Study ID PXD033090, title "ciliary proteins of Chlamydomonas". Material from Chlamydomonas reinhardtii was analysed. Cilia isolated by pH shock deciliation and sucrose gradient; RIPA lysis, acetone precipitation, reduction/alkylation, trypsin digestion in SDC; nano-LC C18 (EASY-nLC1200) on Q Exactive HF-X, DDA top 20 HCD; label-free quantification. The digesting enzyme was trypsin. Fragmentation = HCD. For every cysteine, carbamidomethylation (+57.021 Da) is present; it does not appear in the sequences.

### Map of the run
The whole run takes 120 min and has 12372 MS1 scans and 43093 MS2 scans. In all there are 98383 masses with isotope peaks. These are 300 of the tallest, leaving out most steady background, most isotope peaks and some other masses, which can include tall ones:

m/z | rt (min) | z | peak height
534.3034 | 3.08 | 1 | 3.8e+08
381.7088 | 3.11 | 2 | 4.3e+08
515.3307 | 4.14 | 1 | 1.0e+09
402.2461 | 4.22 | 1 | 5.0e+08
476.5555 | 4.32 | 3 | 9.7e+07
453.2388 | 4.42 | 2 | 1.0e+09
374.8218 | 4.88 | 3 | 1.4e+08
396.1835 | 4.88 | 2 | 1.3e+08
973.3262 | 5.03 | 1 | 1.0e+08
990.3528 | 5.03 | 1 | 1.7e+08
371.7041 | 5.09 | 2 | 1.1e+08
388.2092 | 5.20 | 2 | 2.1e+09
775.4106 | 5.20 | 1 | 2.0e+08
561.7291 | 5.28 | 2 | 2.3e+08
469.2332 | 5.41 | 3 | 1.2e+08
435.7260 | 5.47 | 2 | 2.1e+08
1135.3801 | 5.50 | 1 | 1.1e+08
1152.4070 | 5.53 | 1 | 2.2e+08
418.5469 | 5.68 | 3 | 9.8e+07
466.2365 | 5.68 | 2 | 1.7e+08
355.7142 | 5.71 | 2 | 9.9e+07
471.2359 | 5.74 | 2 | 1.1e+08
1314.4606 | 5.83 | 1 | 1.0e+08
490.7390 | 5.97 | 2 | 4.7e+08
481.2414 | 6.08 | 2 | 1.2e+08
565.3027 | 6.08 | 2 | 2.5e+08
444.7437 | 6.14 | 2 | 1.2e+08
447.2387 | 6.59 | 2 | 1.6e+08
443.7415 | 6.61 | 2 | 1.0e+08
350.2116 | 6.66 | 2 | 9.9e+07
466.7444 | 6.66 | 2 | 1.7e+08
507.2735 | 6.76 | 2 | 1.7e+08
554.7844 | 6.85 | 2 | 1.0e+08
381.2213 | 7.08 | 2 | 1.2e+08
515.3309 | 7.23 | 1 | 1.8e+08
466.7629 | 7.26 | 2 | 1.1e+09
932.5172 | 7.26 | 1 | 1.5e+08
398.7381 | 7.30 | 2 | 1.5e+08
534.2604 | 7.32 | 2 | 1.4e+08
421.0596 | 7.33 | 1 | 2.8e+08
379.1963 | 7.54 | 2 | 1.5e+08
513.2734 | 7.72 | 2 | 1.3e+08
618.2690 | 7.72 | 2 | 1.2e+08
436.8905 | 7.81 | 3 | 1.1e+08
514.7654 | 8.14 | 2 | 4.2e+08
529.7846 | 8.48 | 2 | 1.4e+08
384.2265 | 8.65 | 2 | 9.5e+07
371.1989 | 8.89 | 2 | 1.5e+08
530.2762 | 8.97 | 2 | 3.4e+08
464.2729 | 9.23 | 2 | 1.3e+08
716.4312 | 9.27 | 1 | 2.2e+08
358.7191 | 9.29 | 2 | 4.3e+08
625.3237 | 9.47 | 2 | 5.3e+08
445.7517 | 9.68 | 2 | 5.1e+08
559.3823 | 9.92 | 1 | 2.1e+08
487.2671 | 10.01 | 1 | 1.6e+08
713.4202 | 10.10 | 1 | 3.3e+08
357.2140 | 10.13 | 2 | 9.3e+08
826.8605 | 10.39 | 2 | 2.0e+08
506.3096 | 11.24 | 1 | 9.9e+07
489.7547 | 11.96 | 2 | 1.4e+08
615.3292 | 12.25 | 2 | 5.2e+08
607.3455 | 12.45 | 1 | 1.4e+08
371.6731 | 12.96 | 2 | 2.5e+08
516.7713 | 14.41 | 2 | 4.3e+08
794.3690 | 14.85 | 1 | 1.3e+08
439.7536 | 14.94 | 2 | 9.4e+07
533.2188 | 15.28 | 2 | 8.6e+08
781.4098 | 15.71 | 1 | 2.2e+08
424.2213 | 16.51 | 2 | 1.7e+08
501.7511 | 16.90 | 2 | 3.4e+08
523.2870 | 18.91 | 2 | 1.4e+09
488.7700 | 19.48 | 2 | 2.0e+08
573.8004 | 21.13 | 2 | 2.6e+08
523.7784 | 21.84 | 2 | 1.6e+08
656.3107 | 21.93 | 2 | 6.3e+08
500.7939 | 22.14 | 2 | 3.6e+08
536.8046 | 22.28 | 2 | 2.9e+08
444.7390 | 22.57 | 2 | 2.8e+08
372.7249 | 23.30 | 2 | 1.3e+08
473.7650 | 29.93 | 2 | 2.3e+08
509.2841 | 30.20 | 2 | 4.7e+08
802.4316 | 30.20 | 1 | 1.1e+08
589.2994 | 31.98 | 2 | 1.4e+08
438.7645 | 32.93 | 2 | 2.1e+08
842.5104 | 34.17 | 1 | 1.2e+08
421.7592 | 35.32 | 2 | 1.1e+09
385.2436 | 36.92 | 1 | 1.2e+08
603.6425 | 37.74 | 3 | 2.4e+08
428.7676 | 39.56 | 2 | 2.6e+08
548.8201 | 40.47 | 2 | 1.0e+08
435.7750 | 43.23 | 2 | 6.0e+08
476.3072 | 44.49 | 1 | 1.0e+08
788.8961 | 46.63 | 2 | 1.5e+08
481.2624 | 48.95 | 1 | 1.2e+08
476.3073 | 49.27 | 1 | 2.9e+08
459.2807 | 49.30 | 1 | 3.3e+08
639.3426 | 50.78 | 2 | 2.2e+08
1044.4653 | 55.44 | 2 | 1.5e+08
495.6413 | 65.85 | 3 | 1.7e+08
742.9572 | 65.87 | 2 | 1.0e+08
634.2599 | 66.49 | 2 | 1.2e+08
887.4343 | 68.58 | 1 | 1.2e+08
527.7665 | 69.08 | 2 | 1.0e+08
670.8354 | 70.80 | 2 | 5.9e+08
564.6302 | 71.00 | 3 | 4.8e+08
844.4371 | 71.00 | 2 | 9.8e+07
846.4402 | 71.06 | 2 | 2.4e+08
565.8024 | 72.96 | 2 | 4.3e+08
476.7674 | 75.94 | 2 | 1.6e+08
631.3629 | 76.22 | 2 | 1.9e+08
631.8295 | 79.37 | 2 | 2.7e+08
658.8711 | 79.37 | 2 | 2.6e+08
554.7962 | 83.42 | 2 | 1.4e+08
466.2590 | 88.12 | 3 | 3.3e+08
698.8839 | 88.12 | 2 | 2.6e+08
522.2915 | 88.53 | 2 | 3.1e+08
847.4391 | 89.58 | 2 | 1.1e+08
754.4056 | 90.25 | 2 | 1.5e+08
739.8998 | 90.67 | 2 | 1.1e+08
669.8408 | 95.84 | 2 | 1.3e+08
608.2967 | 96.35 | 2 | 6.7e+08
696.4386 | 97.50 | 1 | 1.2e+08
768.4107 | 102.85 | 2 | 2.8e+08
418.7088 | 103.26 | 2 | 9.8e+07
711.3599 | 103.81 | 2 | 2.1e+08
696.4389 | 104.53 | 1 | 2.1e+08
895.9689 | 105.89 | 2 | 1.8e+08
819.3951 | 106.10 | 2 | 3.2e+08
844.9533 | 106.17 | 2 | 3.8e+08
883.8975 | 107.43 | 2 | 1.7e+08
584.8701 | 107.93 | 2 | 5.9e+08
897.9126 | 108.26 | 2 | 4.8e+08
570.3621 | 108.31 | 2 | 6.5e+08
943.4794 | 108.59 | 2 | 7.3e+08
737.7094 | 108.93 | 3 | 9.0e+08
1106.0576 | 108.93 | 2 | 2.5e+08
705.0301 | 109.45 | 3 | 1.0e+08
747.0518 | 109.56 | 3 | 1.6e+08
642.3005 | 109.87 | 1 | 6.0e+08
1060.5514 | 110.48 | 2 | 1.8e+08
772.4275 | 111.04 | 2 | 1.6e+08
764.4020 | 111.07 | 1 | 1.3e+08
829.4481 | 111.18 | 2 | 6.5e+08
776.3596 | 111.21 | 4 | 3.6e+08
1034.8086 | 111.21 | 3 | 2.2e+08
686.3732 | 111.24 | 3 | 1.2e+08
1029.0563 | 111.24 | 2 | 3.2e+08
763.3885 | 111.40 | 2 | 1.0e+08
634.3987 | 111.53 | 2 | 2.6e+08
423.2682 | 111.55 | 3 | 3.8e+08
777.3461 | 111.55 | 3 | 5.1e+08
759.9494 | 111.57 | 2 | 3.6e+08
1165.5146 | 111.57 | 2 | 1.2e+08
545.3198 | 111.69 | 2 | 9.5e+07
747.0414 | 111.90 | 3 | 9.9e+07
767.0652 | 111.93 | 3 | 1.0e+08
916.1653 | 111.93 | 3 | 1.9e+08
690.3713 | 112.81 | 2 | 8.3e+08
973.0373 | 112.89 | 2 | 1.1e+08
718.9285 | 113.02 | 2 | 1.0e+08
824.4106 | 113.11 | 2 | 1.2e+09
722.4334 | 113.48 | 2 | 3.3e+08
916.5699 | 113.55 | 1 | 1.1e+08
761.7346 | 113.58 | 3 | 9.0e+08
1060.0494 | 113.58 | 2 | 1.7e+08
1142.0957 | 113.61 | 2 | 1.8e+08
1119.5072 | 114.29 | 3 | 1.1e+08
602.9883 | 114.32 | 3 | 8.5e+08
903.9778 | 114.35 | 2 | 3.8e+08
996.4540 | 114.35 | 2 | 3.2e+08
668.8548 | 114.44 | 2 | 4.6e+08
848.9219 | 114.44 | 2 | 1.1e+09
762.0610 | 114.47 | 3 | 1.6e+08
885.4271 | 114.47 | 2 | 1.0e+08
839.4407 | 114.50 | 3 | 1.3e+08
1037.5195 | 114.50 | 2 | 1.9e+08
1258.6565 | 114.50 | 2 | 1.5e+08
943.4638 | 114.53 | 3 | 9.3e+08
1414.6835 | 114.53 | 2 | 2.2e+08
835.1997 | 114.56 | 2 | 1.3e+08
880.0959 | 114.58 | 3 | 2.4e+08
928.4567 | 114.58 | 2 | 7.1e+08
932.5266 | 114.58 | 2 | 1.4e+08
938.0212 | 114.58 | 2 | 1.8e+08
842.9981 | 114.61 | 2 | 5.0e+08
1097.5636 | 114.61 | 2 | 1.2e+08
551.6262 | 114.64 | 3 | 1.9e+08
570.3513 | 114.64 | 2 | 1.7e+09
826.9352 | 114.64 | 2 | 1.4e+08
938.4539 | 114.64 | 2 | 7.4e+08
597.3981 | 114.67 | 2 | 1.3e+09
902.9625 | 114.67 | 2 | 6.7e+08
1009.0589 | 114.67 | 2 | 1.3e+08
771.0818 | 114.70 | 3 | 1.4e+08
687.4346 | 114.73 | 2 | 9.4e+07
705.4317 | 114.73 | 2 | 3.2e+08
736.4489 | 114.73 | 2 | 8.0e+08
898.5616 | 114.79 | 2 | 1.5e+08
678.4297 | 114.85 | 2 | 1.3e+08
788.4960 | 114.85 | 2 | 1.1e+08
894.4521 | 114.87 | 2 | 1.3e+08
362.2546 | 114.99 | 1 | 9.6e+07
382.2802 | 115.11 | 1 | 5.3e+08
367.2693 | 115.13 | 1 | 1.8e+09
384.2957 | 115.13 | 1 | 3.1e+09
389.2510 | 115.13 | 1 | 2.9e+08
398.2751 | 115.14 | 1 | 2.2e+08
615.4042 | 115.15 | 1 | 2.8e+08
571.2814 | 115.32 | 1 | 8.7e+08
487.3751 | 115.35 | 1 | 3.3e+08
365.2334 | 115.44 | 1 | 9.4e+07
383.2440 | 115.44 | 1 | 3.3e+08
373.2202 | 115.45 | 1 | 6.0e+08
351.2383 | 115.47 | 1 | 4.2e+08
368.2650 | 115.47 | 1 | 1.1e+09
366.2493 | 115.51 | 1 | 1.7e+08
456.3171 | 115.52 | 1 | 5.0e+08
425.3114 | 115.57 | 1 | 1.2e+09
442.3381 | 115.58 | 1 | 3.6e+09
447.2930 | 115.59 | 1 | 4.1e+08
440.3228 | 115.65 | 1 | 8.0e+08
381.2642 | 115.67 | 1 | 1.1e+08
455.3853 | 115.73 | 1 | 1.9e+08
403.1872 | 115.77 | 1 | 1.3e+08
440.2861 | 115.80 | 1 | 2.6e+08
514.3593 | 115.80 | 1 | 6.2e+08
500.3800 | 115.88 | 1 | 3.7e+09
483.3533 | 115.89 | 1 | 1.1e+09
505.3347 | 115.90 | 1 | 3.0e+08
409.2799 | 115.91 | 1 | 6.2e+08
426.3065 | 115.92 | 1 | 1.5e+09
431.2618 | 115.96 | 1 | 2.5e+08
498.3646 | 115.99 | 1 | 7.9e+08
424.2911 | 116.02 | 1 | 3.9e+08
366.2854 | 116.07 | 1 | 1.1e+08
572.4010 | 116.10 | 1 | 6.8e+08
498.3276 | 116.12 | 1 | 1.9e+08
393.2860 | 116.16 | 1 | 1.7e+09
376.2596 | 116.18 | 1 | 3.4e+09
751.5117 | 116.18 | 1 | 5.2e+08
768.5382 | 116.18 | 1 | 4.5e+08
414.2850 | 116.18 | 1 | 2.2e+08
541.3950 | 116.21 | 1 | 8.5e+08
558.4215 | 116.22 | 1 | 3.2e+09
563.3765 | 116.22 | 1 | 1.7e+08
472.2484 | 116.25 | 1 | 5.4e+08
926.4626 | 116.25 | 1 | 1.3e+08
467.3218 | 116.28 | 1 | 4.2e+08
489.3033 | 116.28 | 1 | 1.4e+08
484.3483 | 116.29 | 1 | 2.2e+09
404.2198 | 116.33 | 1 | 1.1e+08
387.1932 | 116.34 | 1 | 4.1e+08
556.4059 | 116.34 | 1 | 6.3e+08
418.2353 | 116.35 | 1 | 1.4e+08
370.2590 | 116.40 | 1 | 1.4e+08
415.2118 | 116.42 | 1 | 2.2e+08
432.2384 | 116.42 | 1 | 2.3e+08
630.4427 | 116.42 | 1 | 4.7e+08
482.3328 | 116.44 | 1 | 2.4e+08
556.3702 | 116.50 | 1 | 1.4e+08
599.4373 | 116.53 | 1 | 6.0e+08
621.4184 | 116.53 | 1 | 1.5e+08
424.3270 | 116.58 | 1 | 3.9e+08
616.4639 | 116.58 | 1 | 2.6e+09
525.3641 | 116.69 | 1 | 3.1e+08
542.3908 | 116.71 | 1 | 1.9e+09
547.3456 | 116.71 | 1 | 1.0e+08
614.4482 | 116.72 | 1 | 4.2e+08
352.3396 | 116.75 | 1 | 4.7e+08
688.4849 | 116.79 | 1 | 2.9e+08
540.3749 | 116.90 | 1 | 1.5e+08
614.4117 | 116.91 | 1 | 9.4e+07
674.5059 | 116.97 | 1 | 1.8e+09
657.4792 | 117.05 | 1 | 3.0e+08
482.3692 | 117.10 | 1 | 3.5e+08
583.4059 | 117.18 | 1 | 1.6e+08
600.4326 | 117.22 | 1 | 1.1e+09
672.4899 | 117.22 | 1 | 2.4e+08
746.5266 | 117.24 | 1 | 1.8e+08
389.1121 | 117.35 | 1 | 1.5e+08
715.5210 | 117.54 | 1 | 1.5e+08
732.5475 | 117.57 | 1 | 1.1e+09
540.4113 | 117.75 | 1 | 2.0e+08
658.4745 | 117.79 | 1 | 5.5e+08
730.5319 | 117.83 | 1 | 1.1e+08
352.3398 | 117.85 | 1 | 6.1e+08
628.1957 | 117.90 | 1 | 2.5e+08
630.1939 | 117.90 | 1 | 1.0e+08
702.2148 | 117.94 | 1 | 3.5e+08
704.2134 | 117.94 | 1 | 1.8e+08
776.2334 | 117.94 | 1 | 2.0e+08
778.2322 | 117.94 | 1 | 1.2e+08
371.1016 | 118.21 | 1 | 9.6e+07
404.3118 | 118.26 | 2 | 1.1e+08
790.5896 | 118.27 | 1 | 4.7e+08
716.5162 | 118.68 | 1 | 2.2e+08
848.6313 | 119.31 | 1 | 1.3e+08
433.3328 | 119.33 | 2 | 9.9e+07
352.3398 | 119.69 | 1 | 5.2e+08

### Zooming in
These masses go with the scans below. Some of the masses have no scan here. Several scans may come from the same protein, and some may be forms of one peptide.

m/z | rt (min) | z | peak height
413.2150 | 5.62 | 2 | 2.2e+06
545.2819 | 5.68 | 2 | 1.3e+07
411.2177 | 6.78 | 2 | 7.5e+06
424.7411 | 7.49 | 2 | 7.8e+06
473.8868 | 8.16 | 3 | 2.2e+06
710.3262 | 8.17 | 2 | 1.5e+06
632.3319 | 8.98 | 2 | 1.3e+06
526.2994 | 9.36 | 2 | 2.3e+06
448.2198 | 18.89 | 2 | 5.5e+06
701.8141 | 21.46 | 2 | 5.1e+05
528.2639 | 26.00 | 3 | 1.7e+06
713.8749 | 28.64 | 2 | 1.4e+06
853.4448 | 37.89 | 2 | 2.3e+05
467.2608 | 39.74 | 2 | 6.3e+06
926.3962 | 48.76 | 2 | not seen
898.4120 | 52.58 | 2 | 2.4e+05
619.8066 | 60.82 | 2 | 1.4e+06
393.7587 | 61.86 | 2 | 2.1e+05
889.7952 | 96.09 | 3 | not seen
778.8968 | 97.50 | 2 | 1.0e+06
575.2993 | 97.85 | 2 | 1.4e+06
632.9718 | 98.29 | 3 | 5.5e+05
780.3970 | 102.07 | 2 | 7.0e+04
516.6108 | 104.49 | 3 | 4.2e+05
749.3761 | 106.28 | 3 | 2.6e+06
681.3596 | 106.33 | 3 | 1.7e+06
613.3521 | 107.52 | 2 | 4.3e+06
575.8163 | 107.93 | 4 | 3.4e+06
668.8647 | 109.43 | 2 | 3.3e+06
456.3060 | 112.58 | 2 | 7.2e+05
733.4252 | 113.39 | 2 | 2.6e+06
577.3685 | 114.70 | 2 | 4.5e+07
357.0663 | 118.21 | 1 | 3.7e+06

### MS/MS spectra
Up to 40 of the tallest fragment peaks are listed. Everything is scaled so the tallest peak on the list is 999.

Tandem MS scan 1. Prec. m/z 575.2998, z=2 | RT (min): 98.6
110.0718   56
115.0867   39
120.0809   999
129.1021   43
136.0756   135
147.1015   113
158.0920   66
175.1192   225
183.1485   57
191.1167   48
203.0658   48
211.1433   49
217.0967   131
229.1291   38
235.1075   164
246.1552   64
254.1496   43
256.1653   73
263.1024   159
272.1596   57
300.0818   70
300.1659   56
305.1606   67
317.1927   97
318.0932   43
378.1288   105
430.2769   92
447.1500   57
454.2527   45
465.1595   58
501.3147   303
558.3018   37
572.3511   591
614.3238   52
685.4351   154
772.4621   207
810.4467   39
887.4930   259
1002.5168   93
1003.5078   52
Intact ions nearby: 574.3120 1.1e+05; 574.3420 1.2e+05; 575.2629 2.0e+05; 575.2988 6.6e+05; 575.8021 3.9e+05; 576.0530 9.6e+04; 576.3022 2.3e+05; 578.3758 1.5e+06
Top candidate: FDDSLAALAAR
Conf.: almost certain
Other contenders: -
From: Cilia- and flagella-associated protein 43 (CHLRE_16g691440v5, A0A2K3CWA0)
Fragment assignments:
175.1192 y1
246.1552 y2
317.1927 y3
430.2769 y4
501.3147 y5
572.3511 y6
685.4351 y7
772.4621 y8
887.4930 y9
1002.5168 y10
263.1024 b2
378.1288 b3
465.1595 b4
158.0920 y1-NH3
229.1291 y2-NH3
300.1659 y3-NH3
447.1500 b4-H2O
235.1075 a2
203.0658 int(DS)
254.1496 int(SLA-H2O)
256.1653 int(LAA)
272.1596 int(SLA)
300.0818 int(DDS-H2O)
318.0932 int(DDS)
120.0809 immonium F

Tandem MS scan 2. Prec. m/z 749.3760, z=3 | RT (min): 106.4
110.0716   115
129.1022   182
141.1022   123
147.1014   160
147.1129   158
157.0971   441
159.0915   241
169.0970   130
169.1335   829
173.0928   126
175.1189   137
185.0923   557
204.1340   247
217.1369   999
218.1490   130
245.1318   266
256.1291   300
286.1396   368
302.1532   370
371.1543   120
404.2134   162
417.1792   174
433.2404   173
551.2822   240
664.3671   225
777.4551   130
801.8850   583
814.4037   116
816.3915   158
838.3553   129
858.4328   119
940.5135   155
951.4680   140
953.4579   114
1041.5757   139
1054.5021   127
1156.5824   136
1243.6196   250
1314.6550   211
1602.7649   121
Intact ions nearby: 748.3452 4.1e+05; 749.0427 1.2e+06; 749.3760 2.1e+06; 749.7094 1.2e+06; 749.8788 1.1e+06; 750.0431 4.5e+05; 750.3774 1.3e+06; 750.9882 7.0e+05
Top candidate: IMGLDLPSGGHLTHGYYTQGK isolated at M+1
Conf.: almost certain
Other contenders: -
From: Serine hydroxymethyltransferase (CHLRE_06g293950v5, A0A2K3DQH9)
Fragment assignments:
147.1129 y1
204.1340 y2
433.2404 y4
816.3915 y7
1054.5021 y9
1602.7649 y15
801.8850 y15²⁺
858.4328 y16²⁺
245.1318 b2
302.1532 b3
129.1022 y1-H2O
217.1369 a2
286.1396 int(GLD)
417.1792 int(MGLD)
110.0716 immonium H

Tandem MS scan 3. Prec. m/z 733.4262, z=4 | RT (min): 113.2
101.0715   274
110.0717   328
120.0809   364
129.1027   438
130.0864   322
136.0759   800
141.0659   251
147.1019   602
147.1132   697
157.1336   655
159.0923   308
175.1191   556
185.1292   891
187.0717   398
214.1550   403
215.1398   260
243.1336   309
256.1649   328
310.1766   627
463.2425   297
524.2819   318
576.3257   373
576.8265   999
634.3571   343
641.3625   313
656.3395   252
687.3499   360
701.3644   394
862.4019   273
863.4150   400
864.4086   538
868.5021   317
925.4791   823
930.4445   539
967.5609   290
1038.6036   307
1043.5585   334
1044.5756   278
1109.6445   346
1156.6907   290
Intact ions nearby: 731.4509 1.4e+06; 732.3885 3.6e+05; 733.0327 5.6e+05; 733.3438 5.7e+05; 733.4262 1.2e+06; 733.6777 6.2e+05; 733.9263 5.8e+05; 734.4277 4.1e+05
Top candidate: no peptide assigned

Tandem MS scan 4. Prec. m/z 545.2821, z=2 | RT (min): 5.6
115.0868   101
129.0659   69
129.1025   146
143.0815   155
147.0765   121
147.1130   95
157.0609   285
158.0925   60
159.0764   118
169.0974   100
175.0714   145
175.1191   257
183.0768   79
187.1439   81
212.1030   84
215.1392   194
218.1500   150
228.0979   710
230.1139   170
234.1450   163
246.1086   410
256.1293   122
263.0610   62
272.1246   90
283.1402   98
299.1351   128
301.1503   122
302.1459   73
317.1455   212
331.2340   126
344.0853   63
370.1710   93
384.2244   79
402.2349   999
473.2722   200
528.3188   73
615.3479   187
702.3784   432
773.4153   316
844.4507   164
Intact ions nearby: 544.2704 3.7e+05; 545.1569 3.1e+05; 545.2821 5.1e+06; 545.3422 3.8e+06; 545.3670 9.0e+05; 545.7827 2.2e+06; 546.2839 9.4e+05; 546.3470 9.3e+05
Top candidate: ENAAAAAAAEAK isolated at M+2
Conf.: more likely than not
Other contenders: GGEAASETLPR isolated at M+2, less likely
More than one peptide fits the precursor and some of the fragments.
From: PHD-type domain-containing protein (CHLRE_08g380151v5, A0A2K3DHZ0), if the peptide is right
Fragment assignments for the leading candidate:
147.1130 y1
218.1500 y2
702.3784 y8
773.4153 y9
844.4507 y10
129.1025 y1-H2O

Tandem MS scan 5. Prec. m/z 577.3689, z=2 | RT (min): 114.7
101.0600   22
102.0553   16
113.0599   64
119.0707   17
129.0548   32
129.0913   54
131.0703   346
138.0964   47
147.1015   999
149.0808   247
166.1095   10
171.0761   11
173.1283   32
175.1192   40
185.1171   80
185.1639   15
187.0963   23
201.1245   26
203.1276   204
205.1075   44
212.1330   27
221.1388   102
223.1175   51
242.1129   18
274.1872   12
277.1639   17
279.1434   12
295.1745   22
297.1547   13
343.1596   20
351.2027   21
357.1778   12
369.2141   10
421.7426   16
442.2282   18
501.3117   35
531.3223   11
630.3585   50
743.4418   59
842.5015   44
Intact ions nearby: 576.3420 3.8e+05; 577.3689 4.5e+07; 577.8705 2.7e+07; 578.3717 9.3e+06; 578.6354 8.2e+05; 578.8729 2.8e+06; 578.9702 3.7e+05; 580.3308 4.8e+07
Top candidate: no peptide assigned

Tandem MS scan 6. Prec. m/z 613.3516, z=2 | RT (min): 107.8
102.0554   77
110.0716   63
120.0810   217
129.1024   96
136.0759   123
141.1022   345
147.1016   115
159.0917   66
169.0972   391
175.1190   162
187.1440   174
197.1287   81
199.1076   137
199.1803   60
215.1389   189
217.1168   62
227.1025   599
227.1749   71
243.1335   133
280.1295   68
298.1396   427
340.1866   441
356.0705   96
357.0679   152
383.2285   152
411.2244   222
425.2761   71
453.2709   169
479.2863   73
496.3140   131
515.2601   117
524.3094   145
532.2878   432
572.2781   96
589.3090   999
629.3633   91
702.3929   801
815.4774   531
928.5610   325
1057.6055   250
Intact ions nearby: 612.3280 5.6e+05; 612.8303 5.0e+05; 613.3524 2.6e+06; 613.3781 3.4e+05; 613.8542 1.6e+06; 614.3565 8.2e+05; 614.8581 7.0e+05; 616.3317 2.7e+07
Top candidate: APELLLGPPYR
Conf.: almost certain
Other contenders: -
From: Protein kinase domain-containing protein (CHLRE_03g164250v5, A0A2K3DWM0)
Fragment assignments:
175.1190 y1
532.2878 y4
589.3090 y5
702.3929 y6
815.4774 y7
928.5610 y8
1057.6055 y9
169.0972 b2
298.1396 b3
411.2244 b4
524.3094 b5
515.2601 y4-NH3
572.2781 y5-NH3
280.1295 b3-H2O
141.1022 a2
383.2285 a4
496.3140 a5
199.1076 int(PE-CO)
199.1803 int(LL-CO)
215.1389 int(EL-CO)
227.1025 int(PE)
227.1749 int(LL)
243.1335 int(EL)
340.1866 int(PEL)
453.2709 int(PELL)
102.0554 immonium E
136.0759 immonium Y

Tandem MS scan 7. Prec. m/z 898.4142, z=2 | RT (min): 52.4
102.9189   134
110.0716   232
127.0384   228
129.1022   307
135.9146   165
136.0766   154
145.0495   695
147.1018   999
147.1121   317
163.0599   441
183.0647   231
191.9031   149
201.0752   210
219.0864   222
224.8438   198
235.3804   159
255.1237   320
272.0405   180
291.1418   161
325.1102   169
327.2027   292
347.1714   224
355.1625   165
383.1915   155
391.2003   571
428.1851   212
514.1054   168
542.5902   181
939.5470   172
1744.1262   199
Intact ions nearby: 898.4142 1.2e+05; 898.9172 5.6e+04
Top candidate: no peptide assigned

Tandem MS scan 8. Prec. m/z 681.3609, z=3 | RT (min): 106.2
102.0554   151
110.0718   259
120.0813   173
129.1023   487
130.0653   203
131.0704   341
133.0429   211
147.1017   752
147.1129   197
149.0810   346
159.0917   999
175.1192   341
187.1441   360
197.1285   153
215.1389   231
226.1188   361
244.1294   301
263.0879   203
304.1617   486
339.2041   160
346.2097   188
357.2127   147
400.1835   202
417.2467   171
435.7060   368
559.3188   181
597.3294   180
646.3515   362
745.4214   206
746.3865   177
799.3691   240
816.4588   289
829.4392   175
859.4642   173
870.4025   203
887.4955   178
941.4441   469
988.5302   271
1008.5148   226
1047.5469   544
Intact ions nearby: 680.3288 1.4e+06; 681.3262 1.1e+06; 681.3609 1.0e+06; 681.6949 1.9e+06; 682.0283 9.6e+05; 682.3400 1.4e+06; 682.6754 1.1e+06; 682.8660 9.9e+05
Top candidate: GREEGAAGAAALTAAVSAAAAQK
Conf.: almost certain
Other contenders: -
From: Protein kinase domain-containing protein (CHLRE_03g164250v5, A0A2K3DWM0)
Fragment assignments:
147.1129 y1
346.2097 y3
417.2467 y4
559.3188 y6
646.3515 y7
745.4214 y8
816.4588 y9
887.4955 y10
799.3691 b9
400.1835 b9²⁺
870.4025 b10
435.7060 b10²⁺
941.4441 b11
129.1023 y1-H2O
226.1188 int(TAA-H2O)
244.1294 int(TAA)
357.2127 int(AALT)
102.0554 immonium E

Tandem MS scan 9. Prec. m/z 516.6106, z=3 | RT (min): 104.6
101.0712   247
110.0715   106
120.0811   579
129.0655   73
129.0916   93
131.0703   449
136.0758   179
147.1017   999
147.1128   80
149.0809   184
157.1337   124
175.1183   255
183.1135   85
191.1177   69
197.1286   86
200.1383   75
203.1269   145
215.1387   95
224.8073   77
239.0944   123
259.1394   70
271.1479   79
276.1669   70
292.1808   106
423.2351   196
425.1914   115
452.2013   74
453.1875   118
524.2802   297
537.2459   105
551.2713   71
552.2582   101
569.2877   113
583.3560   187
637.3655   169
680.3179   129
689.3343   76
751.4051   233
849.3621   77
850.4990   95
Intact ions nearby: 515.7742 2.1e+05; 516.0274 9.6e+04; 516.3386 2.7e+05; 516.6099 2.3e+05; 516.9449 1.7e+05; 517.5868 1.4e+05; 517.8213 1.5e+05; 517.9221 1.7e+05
Top candidate: QHGFVQVNLTFTR isolated at M+1
Conf.: almost certain
Other contenders: -
From: C2 domain-containing protein (CHLRE_02g110350v5, A0A2K3E2Y6)
Fragment assignments:
175.1183 y1
276.1669 y2
423.2351 y3
524.2802 y4
637.3655 y5
751.4051 y6
569.2877 b5
259.1394 y2-NH3
452.2013 b4-H2O
453.1875 b4-NH3
551.2713 b5-H2O
552.2582 b5-NH3
680.3179 b6-NH3
101.0712 a1
197.1286 int(LT-H2O)
215.1387 int(LT)
110.0715 immonium H
120.0811 immonium F

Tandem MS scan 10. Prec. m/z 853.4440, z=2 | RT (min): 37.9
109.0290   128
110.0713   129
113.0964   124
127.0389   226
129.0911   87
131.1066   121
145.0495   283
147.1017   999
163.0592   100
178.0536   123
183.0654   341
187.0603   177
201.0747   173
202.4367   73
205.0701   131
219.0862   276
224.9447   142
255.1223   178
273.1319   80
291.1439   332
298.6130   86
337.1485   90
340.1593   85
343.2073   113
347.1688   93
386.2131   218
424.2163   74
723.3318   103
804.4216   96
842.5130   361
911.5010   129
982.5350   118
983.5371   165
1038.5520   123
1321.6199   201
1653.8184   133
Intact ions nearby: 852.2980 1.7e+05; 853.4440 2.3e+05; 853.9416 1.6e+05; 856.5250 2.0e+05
Top candidate: SDLQAAHAGGGAAALAPAR isolated at M+1
Conf.: about even
Other contenders: -
From: Protein kinase domain-containing protein (CHLRE_03g164250v5, A0A2K3DWM0), if the peptide is right
Fragment assignments:
343.2073 y3
911.5010 y11
982.5350 y12
723.3318 b7
110.0713 immonium H
983.5371 y12 iso1

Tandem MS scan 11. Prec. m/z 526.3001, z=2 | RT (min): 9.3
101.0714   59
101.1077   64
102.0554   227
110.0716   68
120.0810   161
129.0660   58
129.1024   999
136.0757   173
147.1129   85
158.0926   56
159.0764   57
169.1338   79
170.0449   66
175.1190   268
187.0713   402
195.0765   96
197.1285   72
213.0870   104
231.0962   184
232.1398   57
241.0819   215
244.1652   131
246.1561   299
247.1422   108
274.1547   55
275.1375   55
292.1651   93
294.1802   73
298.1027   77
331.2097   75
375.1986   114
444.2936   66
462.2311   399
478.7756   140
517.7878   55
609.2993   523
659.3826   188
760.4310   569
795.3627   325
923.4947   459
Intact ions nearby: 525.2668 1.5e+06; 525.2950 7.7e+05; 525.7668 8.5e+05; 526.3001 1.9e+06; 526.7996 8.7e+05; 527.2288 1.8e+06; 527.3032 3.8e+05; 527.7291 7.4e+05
Top candidate: KYTSQLVGR
Conf.: almost certain
Other contenders: -
From: Protein kinase domain-containing protein (CHLRE_03g164250v5, A0A2K3DWM0)
Fragment assignments:
175.1190 y1
232.1398 y2
331.2097 y3
444.2936 y4
659.3826 y6
760.4310 y7
923.4947 y8
292.1651 b2
158.0926 y1-NH3
274.1547 b2-H2O
275.1375 b2-NH3
375.1986 b3-H2O
462.2311 b4-H2O
101.1077 a1
517.7878 prec-NH3²⁺
101.0714 immonium Q
136.0757 immonium Y

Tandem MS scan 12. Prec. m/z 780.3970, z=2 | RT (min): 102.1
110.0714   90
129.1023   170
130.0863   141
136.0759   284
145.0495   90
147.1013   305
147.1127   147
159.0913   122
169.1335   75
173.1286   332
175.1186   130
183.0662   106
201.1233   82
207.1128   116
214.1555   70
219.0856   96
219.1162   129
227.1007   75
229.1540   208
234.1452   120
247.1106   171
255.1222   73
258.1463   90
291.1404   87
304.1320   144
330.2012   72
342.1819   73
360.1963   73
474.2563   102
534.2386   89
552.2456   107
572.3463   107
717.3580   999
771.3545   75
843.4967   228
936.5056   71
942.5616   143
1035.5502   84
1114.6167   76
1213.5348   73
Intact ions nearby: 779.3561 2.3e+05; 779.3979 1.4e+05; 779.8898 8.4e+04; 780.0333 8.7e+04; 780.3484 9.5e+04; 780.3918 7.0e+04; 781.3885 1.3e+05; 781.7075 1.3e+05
Top candidate: unidentified

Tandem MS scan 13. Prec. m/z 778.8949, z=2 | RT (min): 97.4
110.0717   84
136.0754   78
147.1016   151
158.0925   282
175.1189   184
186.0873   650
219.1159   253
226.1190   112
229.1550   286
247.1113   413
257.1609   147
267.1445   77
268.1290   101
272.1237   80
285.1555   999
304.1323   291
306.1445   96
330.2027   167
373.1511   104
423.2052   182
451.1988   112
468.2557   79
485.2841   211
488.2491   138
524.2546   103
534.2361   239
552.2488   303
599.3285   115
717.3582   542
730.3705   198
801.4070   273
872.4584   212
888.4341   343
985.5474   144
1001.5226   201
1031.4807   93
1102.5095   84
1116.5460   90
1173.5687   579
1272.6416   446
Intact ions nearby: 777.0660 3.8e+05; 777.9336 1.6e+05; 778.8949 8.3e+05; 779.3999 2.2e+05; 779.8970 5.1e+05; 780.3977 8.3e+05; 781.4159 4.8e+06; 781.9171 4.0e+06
Top candidate: NAVVGDLSAMNPGGVR
Conf.: almost certain
Other contenders: -
From: Serine hydroxymethyltransferase (CHLRE_06g293950v5, A0A2K3DQH9)
Fragment assignments:
175.1189 y1
485.2841 y5
599.3285 y6
730.3705 y7
801.4070 y8
888.4341 y9
1001.5226 y10
1116.5460 y11
1173.5687 y12
1272.6416 y13
186.0873 b2
285.1555 b3
468.2557 y5-NH3
267.1445 b3-H2O
268.1290 b3-NH3
158.0925 a2
257.1609 a3
272.1237 int(VGD)

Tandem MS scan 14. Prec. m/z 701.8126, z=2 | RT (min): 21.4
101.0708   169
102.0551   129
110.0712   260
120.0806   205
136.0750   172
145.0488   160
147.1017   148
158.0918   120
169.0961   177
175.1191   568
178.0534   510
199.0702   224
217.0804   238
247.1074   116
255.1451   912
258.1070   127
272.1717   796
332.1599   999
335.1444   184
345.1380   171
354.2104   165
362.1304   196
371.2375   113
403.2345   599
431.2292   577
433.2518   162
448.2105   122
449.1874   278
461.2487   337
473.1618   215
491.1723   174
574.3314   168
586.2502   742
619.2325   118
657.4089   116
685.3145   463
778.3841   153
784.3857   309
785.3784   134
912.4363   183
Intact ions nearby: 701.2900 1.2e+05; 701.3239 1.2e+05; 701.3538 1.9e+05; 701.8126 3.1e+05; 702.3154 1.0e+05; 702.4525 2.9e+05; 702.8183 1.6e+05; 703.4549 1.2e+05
Top candidate: [Gln->pyro-Glu]-QYSEQVVHNCR
Conf.: almost certain
Other contenders: -
From: Serine hydroxymethyltransferase (CHLRE_06g293950v5, A0A2K3DQH9)
Fragment assignments:
175.1191 y1
335.1444 y2
449.1874 y3
586.2502 y4
685.3145 y5
784.3857 y6
912.4363 y7
362.1304 b3
491.1723 b4
619.2325 b5
158.0918 y1-NH3
448.2105 y7-NH3²⁺
473.1618 b4-H2O
247.1074 a2
345.1380 int(SEQ)
101.0708 immonium Q
102.0551 immonium E
110.0712 immonium H
136.0750 immonium Y

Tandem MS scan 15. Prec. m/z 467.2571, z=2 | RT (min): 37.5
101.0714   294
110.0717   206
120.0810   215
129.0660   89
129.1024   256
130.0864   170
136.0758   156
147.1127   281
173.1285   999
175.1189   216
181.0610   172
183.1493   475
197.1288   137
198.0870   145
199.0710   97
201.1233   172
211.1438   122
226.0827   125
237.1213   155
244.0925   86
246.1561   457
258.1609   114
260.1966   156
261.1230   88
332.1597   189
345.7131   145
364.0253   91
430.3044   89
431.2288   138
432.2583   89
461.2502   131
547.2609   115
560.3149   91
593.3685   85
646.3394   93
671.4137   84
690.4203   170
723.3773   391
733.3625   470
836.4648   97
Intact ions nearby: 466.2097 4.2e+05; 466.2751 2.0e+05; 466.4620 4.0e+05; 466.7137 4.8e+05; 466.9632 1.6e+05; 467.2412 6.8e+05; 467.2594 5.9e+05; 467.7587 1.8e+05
Top candidate: QDPYAVLK
Conf.: almost certain
Other contenders: -
From: C2 domain-containing protein (CHLRE_02g110350v5, A0A2K3E2Y6)
Fragment assignments:
147.1127 y1
260.1966 y2
430.3044 y4
593.3685 y5
690.4203 y6
345.7131 y6²⁺
244.0925 b2
129.1024 y1-H2O
130.0864 y1-NH3
226.0827 b2-H2O
101.0714 a1
332.1597 int(PYA)
431.2288 int(PYAV)
136.0758 immonium Y

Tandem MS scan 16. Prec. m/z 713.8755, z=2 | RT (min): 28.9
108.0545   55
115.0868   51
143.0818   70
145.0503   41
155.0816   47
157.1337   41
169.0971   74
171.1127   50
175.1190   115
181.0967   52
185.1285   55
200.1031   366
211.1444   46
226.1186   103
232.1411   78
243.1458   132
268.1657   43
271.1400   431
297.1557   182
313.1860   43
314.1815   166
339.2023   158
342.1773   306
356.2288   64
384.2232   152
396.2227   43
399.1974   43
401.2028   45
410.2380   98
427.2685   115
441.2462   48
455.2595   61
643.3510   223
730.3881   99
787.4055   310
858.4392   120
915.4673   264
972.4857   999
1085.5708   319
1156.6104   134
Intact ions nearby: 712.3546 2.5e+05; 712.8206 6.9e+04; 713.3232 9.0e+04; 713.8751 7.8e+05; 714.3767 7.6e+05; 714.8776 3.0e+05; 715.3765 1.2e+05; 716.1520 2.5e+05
Top candidate: AAGAALGGAGSPTGGVGR
Conf.: almost certain
Other contenders: -
From: Protein kinase domain-containing protein (CHLRE_03g164250v5, A0A2K3DWM0)
Fragment assignments:
175.1190 y1
232.1411 y2
643.3510 y7
730.3881 y8
787.4055 y9
858.4392 y10
915.4673 y11
972.4857 y12
1085.5708 y13
1156.6104 y14
143.0818 b2
200.1031 b3
271.1400 b4
342.1773 b5
455.2595 b6
314.1815 y3-NH3
115.0868 a2
243.1458 a4
427.2685 a6
157.1337 int(AL-CO)
171.1127 int(LG)
185.1285 int(AL)
313.1860 int(GAAL)

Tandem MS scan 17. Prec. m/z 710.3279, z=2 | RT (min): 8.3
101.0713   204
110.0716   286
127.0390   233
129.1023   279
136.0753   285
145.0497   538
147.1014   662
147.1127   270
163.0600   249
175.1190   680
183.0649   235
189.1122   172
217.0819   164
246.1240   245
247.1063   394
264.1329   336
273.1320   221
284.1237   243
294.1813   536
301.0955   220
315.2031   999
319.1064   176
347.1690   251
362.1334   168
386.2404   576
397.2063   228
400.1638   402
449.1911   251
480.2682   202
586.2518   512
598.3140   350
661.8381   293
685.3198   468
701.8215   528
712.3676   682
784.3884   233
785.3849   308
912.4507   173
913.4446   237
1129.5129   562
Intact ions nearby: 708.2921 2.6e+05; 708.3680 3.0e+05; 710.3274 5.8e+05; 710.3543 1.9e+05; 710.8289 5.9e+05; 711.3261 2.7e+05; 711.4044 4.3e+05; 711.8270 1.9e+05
Against scan 14, this peptide measures about 17.03 Da heavier. Recurring here: scan 14's y1, y3, y4, y5, y6 and y7.
Top candidate: QYSEQVVHNCR
Conf.: almost certain
Other contenders: -
From: Serine hydroxymethyltransferase (CHLRE_06g293950v5, A0A2K3DQH9)
Fragment assignments:
175.1190 y1
449.1911 y3
586.2518 y4
685.3198 y5
784.3884 y6
912.4507 y7
362.1334 b3-NH3
101.0713 a1
264.1329 a2
110.0716 immonium H
136.0753 immonium Y

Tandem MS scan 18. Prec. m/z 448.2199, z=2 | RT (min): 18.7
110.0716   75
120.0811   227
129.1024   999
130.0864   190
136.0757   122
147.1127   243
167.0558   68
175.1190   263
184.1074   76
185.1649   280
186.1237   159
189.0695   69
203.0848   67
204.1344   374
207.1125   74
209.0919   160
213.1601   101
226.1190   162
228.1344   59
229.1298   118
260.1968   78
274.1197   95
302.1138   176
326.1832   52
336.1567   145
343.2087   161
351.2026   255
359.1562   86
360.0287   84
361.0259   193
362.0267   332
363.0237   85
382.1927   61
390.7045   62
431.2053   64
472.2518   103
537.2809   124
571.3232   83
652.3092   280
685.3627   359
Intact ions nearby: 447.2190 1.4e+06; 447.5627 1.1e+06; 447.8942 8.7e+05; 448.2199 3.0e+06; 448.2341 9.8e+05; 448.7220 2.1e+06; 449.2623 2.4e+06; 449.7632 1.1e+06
Top candidate: DKDWFGK
Conf.: almost certain
Other contenders: -
From: C2 domain-containing protein (CHLRE_02g110350v5, A0A2K3E2Y6)
Fragment assignments:
147.1127 y1
204.1344 y2
351.2026 y3
537.2809 y4
652.3092 y5
390.7045 y6²⁺
359.1562 b3
129.1024 y1-H2O
130.0864 y1-NH3
186.1237 y2-H2O
382.1927 y6-NH3²⁺
226.1190 b2-H2O
120.0811 immonium F

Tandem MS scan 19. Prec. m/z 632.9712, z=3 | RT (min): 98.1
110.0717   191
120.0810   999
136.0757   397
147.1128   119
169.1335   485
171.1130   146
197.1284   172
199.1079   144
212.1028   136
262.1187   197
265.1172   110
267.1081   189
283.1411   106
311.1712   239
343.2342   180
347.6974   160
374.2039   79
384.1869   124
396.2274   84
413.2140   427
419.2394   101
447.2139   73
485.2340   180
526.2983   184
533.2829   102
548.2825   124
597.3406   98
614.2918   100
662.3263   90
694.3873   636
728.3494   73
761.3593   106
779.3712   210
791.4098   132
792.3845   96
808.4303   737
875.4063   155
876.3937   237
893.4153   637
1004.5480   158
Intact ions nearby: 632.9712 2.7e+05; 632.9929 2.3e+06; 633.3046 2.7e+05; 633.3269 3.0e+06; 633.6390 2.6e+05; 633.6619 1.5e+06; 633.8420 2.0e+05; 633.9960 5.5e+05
Top candidate: YEVQHVVGEGAYGMVMK
Conf.: about even
Other contenders: -
From: Protein kinase domain-containing protein (CHLRE_03g164250v5, A0A2K3DWM0), if the peptide is right
Fragment assignments:
147.1128 y1
283.1411 y5²⁺
728.3494 y6
265.1172 a2
110.0717 immonium H
136.0757 immonium Y
Probably mixed in: TPTGQFFNPVNPALHEK (3+, m/z 632.99): b2 199.1079, y3 413.2140, b5 485.2340, y4 526.2983, y6 694.3873, b7 779.3712, y7 808.4303, b8 893.4153, y9 1004.5480

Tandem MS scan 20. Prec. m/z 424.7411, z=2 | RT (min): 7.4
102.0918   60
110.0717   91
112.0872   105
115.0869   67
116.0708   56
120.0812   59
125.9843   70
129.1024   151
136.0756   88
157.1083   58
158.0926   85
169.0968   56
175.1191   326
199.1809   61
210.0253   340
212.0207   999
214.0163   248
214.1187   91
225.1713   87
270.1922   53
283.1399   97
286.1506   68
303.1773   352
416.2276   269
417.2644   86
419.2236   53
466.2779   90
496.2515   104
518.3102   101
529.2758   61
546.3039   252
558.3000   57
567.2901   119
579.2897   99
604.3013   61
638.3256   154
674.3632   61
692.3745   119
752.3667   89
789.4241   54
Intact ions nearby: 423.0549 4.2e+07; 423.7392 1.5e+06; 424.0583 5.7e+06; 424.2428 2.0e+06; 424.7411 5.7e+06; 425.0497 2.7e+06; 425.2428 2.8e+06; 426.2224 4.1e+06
Top candidate: REPPPPR
Conf.: highly likely
Other contenders: -
From: Protein kinase domain-containing protein (CHLRE_03g206650v5, A8IX78)
Fragment assignments:
175.1191 y1
466.2779 y4
692.3745 y6
286.1506 b2
674.3632 b6
157.1083 y1-H2O
158.0926 y1-NH3
546.3039 y5-NH3
416.2276 prec-NH3²⁺
112.0872 immonium R-NH3

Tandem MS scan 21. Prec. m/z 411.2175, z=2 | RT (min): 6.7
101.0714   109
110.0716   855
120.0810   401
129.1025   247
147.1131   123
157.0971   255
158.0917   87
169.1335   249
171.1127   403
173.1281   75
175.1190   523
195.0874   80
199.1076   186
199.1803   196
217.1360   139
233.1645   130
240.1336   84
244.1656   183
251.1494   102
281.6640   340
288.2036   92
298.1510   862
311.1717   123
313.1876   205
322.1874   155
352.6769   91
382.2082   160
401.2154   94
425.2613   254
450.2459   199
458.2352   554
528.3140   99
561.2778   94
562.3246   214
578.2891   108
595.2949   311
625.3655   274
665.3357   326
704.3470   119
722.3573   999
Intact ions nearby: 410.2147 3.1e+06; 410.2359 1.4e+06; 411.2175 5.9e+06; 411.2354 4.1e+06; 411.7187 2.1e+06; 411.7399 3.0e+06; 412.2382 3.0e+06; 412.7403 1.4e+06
Top candidate: VGSQQFR
Conf.: almost certain
Other contenders: -
From: C2 domain-containing protein (CHLRE_02g110350v5, A0A2K3E2Y6)
Fragment assignments:
175.1190 y1
322.1874 y2
450.2459 y3
665.3357 y5
722.3573 y6
157.0971 b2
158.0917 y1-NH3
561.2778 y4-NH3
704.3470 y6-H2O
352.6769 y6-H2O²⁺
129.1025 a2
101.0714 immonium Q
120.0810 immonium F

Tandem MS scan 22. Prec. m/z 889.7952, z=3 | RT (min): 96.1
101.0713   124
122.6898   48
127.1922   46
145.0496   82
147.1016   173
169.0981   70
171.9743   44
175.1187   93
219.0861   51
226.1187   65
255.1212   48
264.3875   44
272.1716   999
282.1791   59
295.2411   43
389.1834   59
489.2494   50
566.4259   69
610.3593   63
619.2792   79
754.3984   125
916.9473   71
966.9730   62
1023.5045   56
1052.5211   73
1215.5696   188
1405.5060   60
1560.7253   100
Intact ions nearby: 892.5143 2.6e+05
Top candidate: none found

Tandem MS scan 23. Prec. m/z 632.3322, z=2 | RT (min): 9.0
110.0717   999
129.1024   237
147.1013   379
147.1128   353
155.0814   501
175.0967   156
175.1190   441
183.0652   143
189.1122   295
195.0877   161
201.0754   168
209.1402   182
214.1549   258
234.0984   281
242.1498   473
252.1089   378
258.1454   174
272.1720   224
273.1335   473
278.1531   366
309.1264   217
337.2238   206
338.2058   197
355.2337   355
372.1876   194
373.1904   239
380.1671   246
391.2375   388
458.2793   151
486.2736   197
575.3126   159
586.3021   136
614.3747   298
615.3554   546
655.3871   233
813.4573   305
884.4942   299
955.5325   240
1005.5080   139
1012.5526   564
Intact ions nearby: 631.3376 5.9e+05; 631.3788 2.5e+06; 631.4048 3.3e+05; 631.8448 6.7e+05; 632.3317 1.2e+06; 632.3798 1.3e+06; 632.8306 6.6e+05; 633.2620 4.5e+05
Top candidate: GGHGAASAPQAALR
Conf.: almost certain
Other contenders: -
From: Protein kinase domain-containing protein (CHLRE_03g164250v5, A0A2K3DWM0)
Fragment assignments:
175.1190 y1
655.3871 y6
813.4573 y8
884.4942 y9
955.5325 y10
1012.5526 y11
575.3126 y12²⁺
252.1089 b3
309.1264 b4
380.1671 b5
234.0984 b3-H2O
110.0717 immonium H

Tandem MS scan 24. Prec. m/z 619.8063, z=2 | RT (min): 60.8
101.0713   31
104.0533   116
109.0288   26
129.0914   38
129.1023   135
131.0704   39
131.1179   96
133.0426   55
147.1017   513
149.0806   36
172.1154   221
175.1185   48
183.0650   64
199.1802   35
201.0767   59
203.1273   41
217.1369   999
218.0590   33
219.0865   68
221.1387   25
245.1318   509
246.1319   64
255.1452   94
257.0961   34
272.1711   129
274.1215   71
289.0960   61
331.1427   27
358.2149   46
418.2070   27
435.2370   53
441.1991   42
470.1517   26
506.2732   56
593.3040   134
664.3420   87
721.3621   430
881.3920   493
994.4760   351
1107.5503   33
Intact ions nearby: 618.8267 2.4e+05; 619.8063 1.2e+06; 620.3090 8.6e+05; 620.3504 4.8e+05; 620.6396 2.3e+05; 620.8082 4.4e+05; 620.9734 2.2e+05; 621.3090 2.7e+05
Top candidate: MIICGASAYPR
Conf.: almost certain
Other contenders: -
From: Serine hydroxymethyltransferase (CHLRE_06g293950v5, A0A2K3DQH9)
Fragment assignments:
175.1185 y1
272.1711 y2
435.2370 y3
506.2732 y4
593.3040 y5
664.3420 y6
721.3621 y7
881.3920 y8
441.1991 y8²⁺
994.4760 y9
1107.5503 y10
245.1318 b2
358.2149 b3
255.1452 y2-NH3
418.2070 y3-NH3
217.1369 a2
218.0590 int(CG)
274.1215 int(IC)
289.0960 int(CGA)
331.1427 int(ICG)
104.0533 immonium M
133.0426 immonium C(cam)

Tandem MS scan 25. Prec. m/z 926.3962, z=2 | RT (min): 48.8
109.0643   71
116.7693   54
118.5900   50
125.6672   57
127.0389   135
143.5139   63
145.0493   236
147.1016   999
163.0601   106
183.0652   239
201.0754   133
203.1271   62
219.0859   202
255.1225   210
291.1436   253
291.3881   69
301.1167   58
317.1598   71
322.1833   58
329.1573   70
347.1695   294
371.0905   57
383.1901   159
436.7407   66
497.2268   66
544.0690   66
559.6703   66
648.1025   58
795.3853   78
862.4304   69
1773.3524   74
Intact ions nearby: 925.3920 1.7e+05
Top candidate: not identified

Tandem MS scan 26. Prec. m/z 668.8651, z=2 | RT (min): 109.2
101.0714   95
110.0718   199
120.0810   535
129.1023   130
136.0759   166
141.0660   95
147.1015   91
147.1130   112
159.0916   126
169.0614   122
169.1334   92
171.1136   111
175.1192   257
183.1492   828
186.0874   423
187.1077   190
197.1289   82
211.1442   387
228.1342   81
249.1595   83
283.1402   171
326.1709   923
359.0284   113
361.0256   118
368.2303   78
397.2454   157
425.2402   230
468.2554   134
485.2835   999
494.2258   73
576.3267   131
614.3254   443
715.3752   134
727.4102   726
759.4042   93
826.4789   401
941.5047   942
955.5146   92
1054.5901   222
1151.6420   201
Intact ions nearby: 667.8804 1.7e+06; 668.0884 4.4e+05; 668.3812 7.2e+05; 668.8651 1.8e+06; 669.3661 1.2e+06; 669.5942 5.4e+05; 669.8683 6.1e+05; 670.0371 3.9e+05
Top candidate: ANPLDVLEPGGVR
Conf.: almost certain
Other contenders: -
From: Protein kinase domain-containing protein (CHLRE_03g164250v5, A0A2K3DWM0)
Fragment assignments:
175.1192 y1
485.2835 y5
614.3254 y6
727.4102 y7
826.4789 y8
941.5047 y9
1054.5901 y10
1151.6420 y11
576.3267 y11²⁺
186.0874 b2
283.1402 b3
468.2554 y5-NH3
169.0614 b2-NH3
494.2258 b5-NH3
183.1492 int(PL-CO)
211.1442 int(PL)
326.1709 int(PLD)
425.2402 int(PLDV)

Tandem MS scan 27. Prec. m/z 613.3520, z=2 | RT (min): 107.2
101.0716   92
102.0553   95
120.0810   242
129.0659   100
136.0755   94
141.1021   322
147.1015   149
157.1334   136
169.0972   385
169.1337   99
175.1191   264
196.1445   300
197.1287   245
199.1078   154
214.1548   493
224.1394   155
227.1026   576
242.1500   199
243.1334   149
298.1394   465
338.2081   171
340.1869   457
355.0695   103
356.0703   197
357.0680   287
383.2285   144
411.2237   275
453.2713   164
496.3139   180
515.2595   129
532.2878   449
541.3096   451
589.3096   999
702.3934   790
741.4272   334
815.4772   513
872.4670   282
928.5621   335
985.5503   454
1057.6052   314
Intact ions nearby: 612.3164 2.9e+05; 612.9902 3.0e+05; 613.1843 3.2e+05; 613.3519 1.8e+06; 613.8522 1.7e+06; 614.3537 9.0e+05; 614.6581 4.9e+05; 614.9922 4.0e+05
The same precursor as scan 6. Recurring here: scan 6's b4, y1, y4, y5, y6, y7, y8 and y9.
Top candidate: APELLLGPPYR
Conf.: almost certain
Other contenders: -
From: Protein kinase domain-containing protein (CHLRE_03g164250v5, A0A2K3DWM0)
Fragment assignments:
175.1191 y1
532.2878 y4
589.3096 y5
702.3934 y6
815.4772 y7
928.5621 y8
1057.6052 y9
169.0972 b2
298.1394 b3
411.2237 b4
515.2595 y4-NH3
141.1021 a2
383.2285 a4
199.1078 int(PE-CO)
227.1026 int(PE)
243.1334 int(EL)
340.1869 int(PEL)
453.2713 int(PELL)
102.0553 immonium E
136.0755 immonium Y

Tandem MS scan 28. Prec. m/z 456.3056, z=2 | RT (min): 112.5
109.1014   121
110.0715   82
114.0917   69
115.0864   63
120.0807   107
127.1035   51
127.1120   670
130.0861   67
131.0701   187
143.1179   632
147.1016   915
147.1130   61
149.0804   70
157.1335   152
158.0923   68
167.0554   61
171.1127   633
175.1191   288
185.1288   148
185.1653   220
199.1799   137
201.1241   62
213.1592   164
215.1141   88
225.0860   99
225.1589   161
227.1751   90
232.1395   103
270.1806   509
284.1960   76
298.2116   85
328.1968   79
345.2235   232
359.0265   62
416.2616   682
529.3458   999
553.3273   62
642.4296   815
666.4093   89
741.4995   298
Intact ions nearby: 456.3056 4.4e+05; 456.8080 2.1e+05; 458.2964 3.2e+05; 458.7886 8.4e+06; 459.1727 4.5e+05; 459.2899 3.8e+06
Top candidate: GLVLLALGR
Conf.: almost certain
Other contenders: -
From: Uncharacterized protein (CHLRE_05g238260v5, A0A2K3DSY9)
Fragment assignments:
175.1191 y1
232.1395 y2
345.2235 y3
416.2616 y4
529.3458 y5
642.4296 y6
741.4995 y7
171.1127 b2
270.1806 b3
158.0923 y1-NH3
215.1141 y2-NH3
328.1968 y3-NH3
143.1179 a2
157.1335 int(LA-CO)
185.1288 int(LA)
185.1653 int(LV-CO)
199.1799 int(LL-CO)
213.1592 int(LV)
227.1751 int(LL)
298.2116 int(LLA)

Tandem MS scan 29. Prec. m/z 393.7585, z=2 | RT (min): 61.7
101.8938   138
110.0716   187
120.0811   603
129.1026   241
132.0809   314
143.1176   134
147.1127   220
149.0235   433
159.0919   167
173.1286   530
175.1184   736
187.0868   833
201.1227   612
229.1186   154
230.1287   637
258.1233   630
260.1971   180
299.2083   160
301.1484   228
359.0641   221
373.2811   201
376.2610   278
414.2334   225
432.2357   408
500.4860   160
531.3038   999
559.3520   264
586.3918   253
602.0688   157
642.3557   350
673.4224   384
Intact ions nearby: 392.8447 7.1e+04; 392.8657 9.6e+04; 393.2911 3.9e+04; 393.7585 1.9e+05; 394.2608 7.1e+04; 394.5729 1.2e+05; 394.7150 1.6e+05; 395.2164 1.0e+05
Top candidate: LSAAALLK
Conf.: highly likely
Other contenders: -
From: Protein kinase domain-containing protein (CHLRE_03g206650v5, A8IX78)
Fragment assignments:
147.1127 y1
260.1971 y2
373.2811 y3
586.3918 y6
673.4224 y7
201.1227 b2
414.2334 b5
129.1026 y1-H2O
173.1286 a2
301.1484 int(SAAA)

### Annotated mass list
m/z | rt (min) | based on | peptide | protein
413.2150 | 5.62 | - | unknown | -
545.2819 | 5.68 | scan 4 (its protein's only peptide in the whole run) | ENAAAAAAAEAK isolated at M+2 (uncertain) | PHD-type domain-containing protein (A0A2K3DHZ0), if the peptide is right (rests on one peptide)
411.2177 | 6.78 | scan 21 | VGSQQFR | C2 domain-containing protein (A0A2K3E2Y6)
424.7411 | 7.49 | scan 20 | REPPPPR | Protein kinase domain-containing protein (A8IX78)
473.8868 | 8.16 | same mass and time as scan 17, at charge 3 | QYSEQVVHNCR | Serine hydroxymethyltransferase (A0A2K3DQH9)
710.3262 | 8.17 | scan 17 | QYSEQVVHNCR | Serine hydroxymethyltransferase (A0A2K3DQH9)
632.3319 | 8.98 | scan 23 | GGHGAASAPQAALR | Protein kinase domain-containing protein (A0A2K3DWM0)
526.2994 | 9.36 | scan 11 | KYTSQLVGR | Protein kinase domain-containing protein (A0A2K3DWM0)
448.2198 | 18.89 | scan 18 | DKDWFGK | C2 domain-containing protein (A0A2K3E2Y6)
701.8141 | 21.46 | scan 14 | [Gln->pyro-Glu]-QYSEQVVHNCR | Serine hydroxymethyltransferase (A0A2K3DQH9)
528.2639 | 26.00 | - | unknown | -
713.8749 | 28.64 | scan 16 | AAGAALGGAGSPTGGVGR | Protein kinase domain-containing protein (A0A2K3DWM0)
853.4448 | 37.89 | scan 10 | SDLQAAHAGGGAAALAPAR isolated at M+1 (uncertain) | Protein kinase domain-containing protein (A0A2K3DWM0), if the peptide is right
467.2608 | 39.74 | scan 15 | QDPYAVLK | C2 domain-containing protein (A0A2K3E2Y6)
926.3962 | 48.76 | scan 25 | unknown | -
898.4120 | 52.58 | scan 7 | unknown | -
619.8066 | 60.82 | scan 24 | MIICGASAYPR | Serine hydroxymethyltransferase (A0A2K3DQH9)
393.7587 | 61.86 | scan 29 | LSAAALLK | Protein kinase domain-containing protein (A8IX78)
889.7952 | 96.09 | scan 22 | unknown | -
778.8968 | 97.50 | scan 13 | NAVVGDLSAMNPGGVR | Serine hydroxymethyltransferase (A0A2K3DQH9)
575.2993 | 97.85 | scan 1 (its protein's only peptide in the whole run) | FDDSLAALAAR | Cilia- and flagella-associated protein 43 (A0A2K3CWA0) (rests on one peptide)
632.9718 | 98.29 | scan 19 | YEVQHVVGEGAYGMVMK (uncertain) | Protein kinase domain-containing protein (A0A2K3DWM0), if the peptide is right
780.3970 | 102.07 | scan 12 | unknown | -
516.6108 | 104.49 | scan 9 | QHGFVQVNLTFTR isolated at M+1 | C2 domain-containing protein (A0A2K3E2Y6)
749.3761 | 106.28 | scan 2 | IMGLDLPSGGHLTHGYYTQGK isolated at M+1 | Serine hydroxymethyltransferase (A0A2K3DQH9)
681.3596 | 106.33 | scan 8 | GREEGAAGAAALTAAVSAAAAQK | Protein kinase domain-containing protein (A0A2K3DWM0)
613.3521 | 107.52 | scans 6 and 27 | APELLLGPPYR | Protein kinase domain-containing protein (A0A2K3DWM0)
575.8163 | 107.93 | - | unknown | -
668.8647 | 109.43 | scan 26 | ANPLDVLEPGGVR | Protein kinase domain-containing protein (A0A2K3DWM0)
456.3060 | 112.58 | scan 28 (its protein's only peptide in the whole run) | GLVLLALGR | Uncharacterized protein (A0A2K3DSY9) (rests on one peptide)
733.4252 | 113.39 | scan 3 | unknown | -
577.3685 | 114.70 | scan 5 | unknown | -
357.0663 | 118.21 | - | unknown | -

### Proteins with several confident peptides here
- Scans 2, 13, 14, 17 and 24: 4 peptides of Serine hydroxymethyltransferase (CHLRE_06g293950v5, A0A2K3DQH9). These scans cover residues 140-160, 199-209, 331-341 and 392-407 of its 488 residues.
- Scans 6, 8, 11, 16, 23, 26 and 27: 6 peptides of Protein kinase domain-containing protein (CHLRE_03g164250v5, A0A2K3DWM0). These scans cover residues 67-80, 256-264, 546-563, 1179-1201, 1480-1492 and 1669-1679 of its 2094 residues. Scans 10 and 19 may belong here too.
- Scans 9, 15, 18 and 21: 4 peptides of C2 domain-containing protein (CHLRE_02g110350v5, A0A2K3E2Y6). These scans cover residues 20-41 and 112-124 of its 278 residues.
- Scans 20 and 29: 2 peptides of Protein kinase domain-containing protein (CHLRE_03g206650v5, A8IX78). These scans cover residues 391-397 and 606-613 of its 629 residues.